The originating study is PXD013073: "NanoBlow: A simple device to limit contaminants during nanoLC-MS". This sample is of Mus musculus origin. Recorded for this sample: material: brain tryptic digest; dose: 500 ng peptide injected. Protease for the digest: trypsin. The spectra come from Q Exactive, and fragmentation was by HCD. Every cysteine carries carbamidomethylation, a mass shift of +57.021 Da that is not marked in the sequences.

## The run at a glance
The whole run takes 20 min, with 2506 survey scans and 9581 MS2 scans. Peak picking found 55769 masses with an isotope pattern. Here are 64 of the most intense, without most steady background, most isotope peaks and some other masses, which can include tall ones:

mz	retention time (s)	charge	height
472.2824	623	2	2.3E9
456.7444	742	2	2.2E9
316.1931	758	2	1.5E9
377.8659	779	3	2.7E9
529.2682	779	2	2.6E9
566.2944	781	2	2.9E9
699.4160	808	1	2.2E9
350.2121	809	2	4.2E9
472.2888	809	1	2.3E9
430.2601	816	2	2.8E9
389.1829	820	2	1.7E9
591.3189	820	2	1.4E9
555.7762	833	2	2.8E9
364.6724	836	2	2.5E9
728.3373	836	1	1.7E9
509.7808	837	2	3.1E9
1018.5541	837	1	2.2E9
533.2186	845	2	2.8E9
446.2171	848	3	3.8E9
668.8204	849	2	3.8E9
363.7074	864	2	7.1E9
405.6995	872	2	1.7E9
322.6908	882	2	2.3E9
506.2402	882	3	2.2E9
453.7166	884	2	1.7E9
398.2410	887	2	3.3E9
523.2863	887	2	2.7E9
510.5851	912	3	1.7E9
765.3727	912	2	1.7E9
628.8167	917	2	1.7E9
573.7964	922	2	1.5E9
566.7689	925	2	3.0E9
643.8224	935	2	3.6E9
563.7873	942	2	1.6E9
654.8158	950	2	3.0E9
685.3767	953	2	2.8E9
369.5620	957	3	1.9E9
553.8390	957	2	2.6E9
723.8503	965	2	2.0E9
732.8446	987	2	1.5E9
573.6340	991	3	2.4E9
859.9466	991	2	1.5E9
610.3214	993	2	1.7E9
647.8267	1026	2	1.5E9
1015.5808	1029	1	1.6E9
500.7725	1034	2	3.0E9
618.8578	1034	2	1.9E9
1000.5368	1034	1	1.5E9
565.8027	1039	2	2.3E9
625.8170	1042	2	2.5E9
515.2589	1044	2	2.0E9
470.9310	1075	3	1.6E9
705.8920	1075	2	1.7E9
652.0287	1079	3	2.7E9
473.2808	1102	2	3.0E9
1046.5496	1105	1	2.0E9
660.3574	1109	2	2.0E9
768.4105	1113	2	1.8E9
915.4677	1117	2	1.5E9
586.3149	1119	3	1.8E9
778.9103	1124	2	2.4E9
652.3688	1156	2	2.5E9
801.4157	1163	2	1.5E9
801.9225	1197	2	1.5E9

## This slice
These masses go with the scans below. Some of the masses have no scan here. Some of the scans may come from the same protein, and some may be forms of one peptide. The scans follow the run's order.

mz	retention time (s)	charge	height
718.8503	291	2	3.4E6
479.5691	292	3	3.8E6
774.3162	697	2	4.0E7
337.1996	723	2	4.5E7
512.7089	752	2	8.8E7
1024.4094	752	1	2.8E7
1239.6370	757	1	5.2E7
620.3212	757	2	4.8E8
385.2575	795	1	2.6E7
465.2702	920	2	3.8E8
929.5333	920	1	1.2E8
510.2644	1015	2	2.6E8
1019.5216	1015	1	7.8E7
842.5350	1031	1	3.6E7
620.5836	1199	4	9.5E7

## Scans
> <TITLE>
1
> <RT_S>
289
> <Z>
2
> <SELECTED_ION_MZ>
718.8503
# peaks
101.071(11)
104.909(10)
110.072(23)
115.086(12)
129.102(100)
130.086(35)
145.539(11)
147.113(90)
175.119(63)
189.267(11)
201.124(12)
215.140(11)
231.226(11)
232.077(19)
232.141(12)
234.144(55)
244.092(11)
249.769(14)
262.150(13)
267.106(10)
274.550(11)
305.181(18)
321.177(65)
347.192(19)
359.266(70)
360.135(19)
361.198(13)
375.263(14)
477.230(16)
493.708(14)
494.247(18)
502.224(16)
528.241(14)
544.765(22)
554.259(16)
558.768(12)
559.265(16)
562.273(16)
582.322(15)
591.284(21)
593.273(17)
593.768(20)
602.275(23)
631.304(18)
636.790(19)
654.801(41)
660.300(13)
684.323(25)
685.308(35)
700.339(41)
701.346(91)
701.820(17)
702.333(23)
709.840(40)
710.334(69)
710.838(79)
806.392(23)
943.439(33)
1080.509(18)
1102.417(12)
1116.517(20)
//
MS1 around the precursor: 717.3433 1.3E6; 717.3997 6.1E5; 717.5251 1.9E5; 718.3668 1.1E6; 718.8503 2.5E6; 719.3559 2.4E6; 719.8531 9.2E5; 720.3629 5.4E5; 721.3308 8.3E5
Ions assigned: y1 = 147.113, y2 = 234.144, y3 = 321.177, y7 = 806.392, y8 = 943.439, y9 = 1080.509, y11^2 = 654.801, b4 = 494.247, b5 = 631.304, b8^2 = 502.224, b9 = 1116.517, b9^2 = 558.768, b10^2 = 602.275, y1-18 = 129.102, y1-17 = 130.086, b8-17^2 = 493.708, b10-18^2 = 593.273, b10-17^2 = 593.768, b11-18^2 = 636.790, prec-18^2 = 709.840, prec-17^2 = 710.334, internal IS = 201.124, internal EN = 244.092, internal HE = 267.106, imm(H) = 110.072, b9^2+i = 559.265, prec-17^2+i = 710.838
Leading candidate: KNNHHEENISSK (very strong, 99%)
Source protein: Spectrin alpha chain, non-erythrocytic 1 (Sptan1, P16546)

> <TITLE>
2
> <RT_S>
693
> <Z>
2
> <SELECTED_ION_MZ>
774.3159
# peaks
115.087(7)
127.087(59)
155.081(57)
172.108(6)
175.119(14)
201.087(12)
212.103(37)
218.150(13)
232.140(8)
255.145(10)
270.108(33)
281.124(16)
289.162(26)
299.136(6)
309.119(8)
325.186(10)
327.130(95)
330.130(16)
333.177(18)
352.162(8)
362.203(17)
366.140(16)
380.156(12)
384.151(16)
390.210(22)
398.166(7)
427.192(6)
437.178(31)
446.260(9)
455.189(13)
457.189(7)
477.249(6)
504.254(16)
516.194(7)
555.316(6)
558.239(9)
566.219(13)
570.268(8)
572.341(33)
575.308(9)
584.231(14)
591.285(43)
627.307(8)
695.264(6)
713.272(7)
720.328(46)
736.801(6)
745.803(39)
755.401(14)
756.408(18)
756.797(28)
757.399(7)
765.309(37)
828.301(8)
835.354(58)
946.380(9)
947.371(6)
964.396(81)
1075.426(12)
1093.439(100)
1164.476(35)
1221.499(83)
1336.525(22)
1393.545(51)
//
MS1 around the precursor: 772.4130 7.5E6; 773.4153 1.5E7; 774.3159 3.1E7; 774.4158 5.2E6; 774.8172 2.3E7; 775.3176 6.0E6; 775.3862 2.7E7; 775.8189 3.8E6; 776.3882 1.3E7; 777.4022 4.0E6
Ions assigned: y1 = 175.119, y2 = 232.140, y3 = 289.162, y4 = 390.210, y5 = 504.254, y6 = 591.285, y7 = 720.328, y8 = 835.354, y9 = 964.396, y10 = 1093.439, y11 = 1164.476, y12 = 1221.499, y13 = 1336.525, y14 = 1393.545, y15^2 = 745.803, b2 = 155.081, b3 = 212.103, b4 = 327.130, b5 = 384.151, b6 = 455.189, b7 = 584.231, b8 = 713.272, b9 = 828.301, y9-18 = 946.380, y9-17 = 947.371, y10-18 = 1075.426, y15-18^2 = 736.801, b4-18 = 309.119, b5-18 = 366.140, b6-18 = 437.178, b7-18 = 566.219, b8-18 = 695.264, a2 = 127.087, a4 = 299.136, a6 = 427.192, prec-18^2 = 765.309, internal AE = 201.087, internal PGD = 270.108, internal AEE = 330.130, internal PGDGA = 398.166
Leading candidate: GPGDGAEEDESNTGGR (very strong, 99%)
Source protein: Cell cycle exit and neuronal differentiation protein 1 (Cend1, Q9JKC6)

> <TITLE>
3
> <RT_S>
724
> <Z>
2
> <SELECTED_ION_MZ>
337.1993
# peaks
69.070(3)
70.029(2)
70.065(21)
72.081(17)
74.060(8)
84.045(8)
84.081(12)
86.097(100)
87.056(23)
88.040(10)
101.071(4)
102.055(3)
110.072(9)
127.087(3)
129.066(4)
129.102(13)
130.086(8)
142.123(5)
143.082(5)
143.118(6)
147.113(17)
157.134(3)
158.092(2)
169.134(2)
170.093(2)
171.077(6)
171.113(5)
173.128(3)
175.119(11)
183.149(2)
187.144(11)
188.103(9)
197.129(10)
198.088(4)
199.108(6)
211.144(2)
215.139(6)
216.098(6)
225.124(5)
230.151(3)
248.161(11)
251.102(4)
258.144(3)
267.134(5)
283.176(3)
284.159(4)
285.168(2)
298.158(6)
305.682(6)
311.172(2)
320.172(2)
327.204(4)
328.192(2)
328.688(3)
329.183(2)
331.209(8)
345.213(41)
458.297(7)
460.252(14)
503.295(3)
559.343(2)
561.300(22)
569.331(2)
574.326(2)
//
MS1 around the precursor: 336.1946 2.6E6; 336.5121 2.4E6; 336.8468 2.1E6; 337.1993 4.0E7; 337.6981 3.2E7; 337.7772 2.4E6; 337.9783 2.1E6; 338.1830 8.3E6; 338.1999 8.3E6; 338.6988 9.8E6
Ions assigned: y1 = 147.113, y2 = 248.161, y3 = 345.213, b4 = 329.183, y1-18 = 129.102, y1-17 = 130.086, y2-18 = 230.151, y3-18 = 327.204, b4-18 = 311.172, a2 = 157.134, prec-18^2 = 328.192, prec-17^2 = 328.688, internal LG-28 = 143.118, internal LG = 171.113, internal PT = 199.108, internal LGS = 258.144, imm(P) = 70.065, imm(T) = 74.060, imm(K-17) = 84.081, imm(L/I) = 86.097
Leading candidate: ALGSPTK (weak, 60%) or something unlisted (weak, 40%)
Source protein: N-acetylneuraminate-9-phosphate synthase (Nans, Q99J77), if the peptide is right

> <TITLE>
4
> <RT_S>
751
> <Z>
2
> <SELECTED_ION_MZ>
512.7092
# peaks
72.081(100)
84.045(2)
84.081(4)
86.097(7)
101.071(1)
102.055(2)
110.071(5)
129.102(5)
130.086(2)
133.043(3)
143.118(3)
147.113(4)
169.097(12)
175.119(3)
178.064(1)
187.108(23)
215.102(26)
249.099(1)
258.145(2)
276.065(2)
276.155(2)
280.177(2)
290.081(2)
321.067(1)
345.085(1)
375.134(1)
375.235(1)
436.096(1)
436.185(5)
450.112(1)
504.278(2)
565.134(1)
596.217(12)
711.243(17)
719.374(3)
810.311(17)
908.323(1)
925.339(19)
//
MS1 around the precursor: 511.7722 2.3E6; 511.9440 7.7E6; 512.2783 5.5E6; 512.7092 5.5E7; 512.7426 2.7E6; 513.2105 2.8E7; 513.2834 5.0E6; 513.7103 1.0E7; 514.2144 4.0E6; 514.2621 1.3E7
Ions assigned: y1 = 147.113, y2 = 276.155, y3 = 436.185, y4 = 596.217, y5 = 711.243, y6 = 810.311, y7 = 925.339, b2 = 215.102, y1-18 = 129.102, y1-17 = 130.086, y2-18 = 258.145, a2 = 187.108, internal DC = 276.065, internal CE = 290.081, internal CC = 321.067, internal VDC = 375.134, internal DCC = 436.096, internal CCE = 450.112, internal DCCE = 565.134, imm(V) = 72.081, imm(E-18) = 84.045, imm(K-17) = 84.081, imm(E) = 102.055, imm(C(cam)) = 133.043
Leading candidate: VDVDCCEK (very strong, 99%)
Source protein: Lymphocyte antigen 6H (Ly6h, Q9WUC3)

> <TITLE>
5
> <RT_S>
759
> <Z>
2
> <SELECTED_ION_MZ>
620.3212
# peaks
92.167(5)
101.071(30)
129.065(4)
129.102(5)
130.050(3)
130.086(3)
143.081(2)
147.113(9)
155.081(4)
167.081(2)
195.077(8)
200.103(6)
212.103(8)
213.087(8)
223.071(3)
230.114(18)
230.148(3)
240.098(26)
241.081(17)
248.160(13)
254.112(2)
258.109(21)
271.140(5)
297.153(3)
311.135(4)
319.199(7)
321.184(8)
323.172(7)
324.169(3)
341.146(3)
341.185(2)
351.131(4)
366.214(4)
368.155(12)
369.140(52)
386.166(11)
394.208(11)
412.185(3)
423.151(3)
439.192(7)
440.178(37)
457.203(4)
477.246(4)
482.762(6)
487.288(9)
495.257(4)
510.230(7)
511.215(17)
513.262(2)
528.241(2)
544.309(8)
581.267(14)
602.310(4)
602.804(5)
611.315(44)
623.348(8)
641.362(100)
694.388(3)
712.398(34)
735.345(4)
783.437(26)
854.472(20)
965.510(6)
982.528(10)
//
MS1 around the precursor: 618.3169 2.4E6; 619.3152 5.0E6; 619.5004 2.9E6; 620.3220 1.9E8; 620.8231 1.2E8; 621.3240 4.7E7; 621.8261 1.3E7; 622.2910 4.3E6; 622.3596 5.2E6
Ions assigned: y1 = 147.113, y2 = 248.160, y3 = 319.199, y5 = 487.288, y6 = 544.309, y7 = 641.362, y7^2 = 321.184, y8 = 712.398, y9 = 783.437, y10 = 854.472, y11 = 982.528, b2 = 258.109, b3 = 386.166, b4 = 457.203, b5 = 528.241, y1-18 = 129.102, y1-17 = 130.086, y2-18 = 230.148, y7-18 = 623.348, y8-18 = 694.388, y11-17 = 965.510, y11-18^2 = 482.762, b2-18 = 240.098, b2-17 = 241.081, b3-18 = 368.155, b3-17 = 369.140, b4-18 = 439.192, b4-17 = 440.178, b5-18 = 510.230, b5-17 = 511.215, b6-18 = 581.267, b8-18 = 735.345, a1 = 101.071, a2 = 230.114, prec-18^2 = 611.315, internal AA = 143.081, internal PG = 155.081, internal QA = 200.103, internal QAA = 271.140, internal AAPG = 297.153, internal APGP = 323.172, internal PGPAA = 394.208, internal PGPAAT = 495.257
Leading candidate: QEQAAAPGPAATK (very strong, 99%)
Source protein: Cell cycle exit and neuronal differentiation protein 1 (Cend1, Q9JKC6)

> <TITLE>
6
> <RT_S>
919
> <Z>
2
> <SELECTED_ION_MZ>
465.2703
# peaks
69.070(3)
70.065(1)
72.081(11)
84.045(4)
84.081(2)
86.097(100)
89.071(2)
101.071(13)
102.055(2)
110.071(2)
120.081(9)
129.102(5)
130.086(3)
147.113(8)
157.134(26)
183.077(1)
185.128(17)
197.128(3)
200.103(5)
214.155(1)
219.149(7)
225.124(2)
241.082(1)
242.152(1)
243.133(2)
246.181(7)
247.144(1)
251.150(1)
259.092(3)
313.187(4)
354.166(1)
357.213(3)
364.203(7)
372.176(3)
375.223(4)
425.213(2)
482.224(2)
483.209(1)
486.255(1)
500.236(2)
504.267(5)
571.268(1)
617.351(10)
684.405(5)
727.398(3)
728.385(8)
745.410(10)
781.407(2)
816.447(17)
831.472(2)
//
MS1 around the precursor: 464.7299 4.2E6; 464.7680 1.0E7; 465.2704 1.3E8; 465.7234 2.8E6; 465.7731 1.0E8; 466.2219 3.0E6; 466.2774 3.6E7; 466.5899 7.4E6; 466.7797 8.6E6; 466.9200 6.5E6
Ions assigned: y1 = 147.113, y2 = 246.181, y3 = 375.223, y4 = 504.267, y5 = 617.351, y6 = 745.410, y7 = 816.447, b2 = 185.128, b3 = 313.187, y1-18 = 129.102, y1-17 = 130.086, y3-18 = 357.213, y4-18 = 486.255, y6-18 = 727.398, y6-17 = 728.385, y6-18^2 = 364.203, a2 = 157.134, internal AQ = 200.103, internal QL-28 = 214.155, internal LE-18 = 225.124, internal EE-18 = 241.082, internal QL = 242.152, internal LE = 243.133, internal EE = 259.092, internal LEE-18 = 354.166, internal LEE = 372.176, internal QLEE = 500.236, imm(V) = 72.081, imm(E-18) = 84.045, imm(K-17) = 84.081, imm(L/I) = 86.097, imm(Q) = 101.071, imm(E) = 102.055
Leading candidate: IAQLEEVK (very strong, 99%)
Source protein: ATP synthase peripheral stalk subunit b, mitochondrial (Atp5pb, Q9CQQ7)

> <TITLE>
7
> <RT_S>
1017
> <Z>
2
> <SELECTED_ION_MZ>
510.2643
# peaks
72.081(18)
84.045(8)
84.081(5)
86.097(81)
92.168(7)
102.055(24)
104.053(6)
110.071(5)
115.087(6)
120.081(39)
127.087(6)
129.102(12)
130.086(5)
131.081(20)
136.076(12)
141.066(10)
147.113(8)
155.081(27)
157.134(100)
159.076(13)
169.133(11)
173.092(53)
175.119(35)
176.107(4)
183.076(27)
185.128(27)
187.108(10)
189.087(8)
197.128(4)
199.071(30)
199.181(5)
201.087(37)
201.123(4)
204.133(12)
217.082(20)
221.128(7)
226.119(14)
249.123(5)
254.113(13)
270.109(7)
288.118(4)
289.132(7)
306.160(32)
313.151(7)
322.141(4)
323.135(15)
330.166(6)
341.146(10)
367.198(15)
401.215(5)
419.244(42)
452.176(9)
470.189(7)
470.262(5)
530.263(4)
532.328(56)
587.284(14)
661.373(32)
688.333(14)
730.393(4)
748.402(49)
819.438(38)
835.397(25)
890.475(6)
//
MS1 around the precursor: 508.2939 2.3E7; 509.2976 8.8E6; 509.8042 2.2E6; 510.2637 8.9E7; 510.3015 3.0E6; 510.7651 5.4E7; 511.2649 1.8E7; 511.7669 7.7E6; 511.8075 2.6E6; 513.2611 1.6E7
Ions assigned: y1 = 175.119, y2 = 306.160, y3 = 419.244, y4 = 532.328, y5 = 661.373, y6 = 748.402, y7 = 819.438, y8 = 890.475, b2 = 201.087, y2-17 = 289.132, y6-18 = 730.393, y7-18^2 = 401.215, b2-18 = 183.076, b3-18 = 254.113, b4-18 = 341.146, b5-18 = 470.189, a1 = 102.055, a2 = 173.092, internal AS-28 = 131.081, internal AS-18 = 141.066, internal AS = 159.076, internal SE-28 = 189.087, internal SE-18 = 199.071, internal SE = 217.082, internal ASE-18 = 270.109, internal ASE = 288.118, internal SEL = 330.166, imm(E-18) = 84.045, imm(L/I) = 86.097, imm(M) = 104.053
Leading candidate: EAASELLMR (very strong, 99%)
Source protein: Spectrin beta chain, non-erythrocytic 1 (Sptbn1, Q62261)

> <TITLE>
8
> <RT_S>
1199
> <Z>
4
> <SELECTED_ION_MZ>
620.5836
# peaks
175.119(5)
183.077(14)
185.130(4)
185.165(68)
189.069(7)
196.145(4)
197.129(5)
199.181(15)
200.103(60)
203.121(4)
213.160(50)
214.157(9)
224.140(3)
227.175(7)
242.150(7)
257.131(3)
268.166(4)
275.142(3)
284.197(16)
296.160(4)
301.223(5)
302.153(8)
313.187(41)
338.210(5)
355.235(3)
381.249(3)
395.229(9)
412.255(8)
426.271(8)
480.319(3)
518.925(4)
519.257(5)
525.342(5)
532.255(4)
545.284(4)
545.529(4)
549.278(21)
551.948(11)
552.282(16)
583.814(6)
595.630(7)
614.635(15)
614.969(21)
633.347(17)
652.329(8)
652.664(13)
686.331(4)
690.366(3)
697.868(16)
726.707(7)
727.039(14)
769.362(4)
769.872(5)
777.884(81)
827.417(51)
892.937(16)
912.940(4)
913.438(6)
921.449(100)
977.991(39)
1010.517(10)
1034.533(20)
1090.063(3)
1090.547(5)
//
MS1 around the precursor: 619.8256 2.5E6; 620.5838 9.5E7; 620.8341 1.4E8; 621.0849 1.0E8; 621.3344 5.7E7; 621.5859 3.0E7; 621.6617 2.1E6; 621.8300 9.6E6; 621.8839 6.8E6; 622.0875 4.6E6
Ions assigned: y1 = 175.119, y4 = 549.278, y4^2 = 275.142, y5 = 686.331, y8 = 1010.517, y9^2 = 583.814, y10^2 = 633.347, y11^2 = 697.868, y12^2 = 777.884, y12^3 = 518.925, y13^2 = 827.417, y13^3 = 551.948, y14^2 = 892.937, y14^3 = 595.630, y15^2 = 921.449, y15^3 = 614.635, y16^2 = 977.991, y16^3 = 652.329, y17^2 = 1034.533, b2 = 213.160, b3 = 284.197, b4 = 412.255, b5 = 525.342, y4-17 = 532.255, y15-17^2 = 912.940, b4-17 = 395.229, a2 = 185.165, internal LA = 185.130, internal GM = 189.069, internal LL-28 = 199.181, internal AQ = 200.103, internal QL-28 = 214.157, internal LL = 227.175, internal QL = 242.150, internal LGM = 302.153, internal LAQ = 313.187, internal QLL = 355.235, internal LAQL = 426.271, y12^3+i = 519.257, y13^3+i = 552.282, y15^3+i = 614.969, y16^3+i = 652.664, y15-17^2+i = 913.438
Leading candidate: VLAQLLGMVCEVRPQVHPNYR (very strong, 99%)
Source protein: V-type proton ATPase subunit G 2 (Atp6v1g2, Q9WTT4)

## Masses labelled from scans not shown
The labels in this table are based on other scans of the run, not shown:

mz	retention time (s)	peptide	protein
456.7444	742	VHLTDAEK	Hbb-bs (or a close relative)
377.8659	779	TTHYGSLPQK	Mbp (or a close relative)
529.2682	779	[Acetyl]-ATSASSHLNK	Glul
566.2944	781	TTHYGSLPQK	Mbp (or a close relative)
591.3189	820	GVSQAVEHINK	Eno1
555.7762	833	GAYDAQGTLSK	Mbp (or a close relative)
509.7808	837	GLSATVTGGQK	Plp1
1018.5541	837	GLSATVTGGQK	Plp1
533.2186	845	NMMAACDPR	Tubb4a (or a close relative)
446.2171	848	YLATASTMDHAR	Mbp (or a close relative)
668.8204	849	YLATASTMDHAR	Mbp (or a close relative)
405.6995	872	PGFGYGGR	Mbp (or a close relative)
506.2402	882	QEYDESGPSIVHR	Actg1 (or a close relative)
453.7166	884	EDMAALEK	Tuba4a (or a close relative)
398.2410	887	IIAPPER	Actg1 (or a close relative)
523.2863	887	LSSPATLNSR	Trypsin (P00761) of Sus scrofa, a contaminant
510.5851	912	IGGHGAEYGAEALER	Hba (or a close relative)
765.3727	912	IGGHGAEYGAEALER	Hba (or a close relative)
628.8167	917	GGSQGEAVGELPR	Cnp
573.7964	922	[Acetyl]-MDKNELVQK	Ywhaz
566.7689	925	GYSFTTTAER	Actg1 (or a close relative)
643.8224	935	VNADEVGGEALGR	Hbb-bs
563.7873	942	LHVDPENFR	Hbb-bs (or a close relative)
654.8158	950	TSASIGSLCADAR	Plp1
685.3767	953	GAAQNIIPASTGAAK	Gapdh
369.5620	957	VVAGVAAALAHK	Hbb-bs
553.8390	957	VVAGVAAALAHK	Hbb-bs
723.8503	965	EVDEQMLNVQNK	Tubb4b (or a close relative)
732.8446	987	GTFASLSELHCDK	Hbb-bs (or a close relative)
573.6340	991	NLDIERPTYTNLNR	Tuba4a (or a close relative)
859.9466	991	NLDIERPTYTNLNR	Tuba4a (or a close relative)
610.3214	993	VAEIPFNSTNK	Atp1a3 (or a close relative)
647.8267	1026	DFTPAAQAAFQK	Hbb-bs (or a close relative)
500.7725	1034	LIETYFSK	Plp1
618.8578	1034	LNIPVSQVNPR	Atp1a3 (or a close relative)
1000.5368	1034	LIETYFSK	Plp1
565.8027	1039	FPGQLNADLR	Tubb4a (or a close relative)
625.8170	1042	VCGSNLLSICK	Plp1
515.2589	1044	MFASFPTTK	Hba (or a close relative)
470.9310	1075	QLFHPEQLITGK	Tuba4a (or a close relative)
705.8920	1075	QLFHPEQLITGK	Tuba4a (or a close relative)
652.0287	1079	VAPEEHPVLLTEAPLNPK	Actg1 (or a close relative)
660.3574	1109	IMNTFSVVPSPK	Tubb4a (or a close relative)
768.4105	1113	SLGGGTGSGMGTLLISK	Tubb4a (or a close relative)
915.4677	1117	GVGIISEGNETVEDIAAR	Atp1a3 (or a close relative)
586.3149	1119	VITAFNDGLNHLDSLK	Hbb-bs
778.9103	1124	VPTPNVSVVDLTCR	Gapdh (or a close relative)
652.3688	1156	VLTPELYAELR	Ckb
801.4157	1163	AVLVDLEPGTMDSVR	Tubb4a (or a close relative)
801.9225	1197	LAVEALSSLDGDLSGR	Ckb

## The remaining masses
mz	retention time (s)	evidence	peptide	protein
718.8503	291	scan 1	KNNHHEENISSK	Sptan1
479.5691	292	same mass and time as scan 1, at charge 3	KNNHHEENISSK	Sptan1
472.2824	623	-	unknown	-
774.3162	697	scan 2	GPGDGAEEDESNTGGR	Cend1
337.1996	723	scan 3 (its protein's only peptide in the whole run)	ALGSPTK (uncertain)	Nans, if the peptide is right (rests on one peptide)
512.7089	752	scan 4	VDVDCCEK	Ly6h
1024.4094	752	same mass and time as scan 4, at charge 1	VDVDCCEK	Ly6h
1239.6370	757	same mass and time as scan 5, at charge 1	QEQAAAPGPAATK	Cend1
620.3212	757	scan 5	QEQAAAPGPAATK	Cend1
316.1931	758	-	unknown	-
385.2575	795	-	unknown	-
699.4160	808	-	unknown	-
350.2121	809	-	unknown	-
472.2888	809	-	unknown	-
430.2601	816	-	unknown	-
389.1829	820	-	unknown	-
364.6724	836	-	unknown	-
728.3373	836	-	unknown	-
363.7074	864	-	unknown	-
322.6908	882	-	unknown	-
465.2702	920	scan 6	IAQLEEVK	Atp5pb
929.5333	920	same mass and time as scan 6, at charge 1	IAQLEEVK	Atp5pb
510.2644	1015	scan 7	EAASELLMR	Sptbn1
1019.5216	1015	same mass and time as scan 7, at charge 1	EAASELLMR	Sptbn1
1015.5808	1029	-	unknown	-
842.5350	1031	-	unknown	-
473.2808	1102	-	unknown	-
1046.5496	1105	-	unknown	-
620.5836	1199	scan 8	VLAQLLGMVCEVRPQVHPNYR	Atp6v1g2

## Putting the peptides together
- Scans 2 and 5: 2 peptides of Cell cycle exit and neuronal differentiation protein 1 (Cend1, Q9JKC6). These scans cover residues 49-61 and 99-114 of its 149 residues.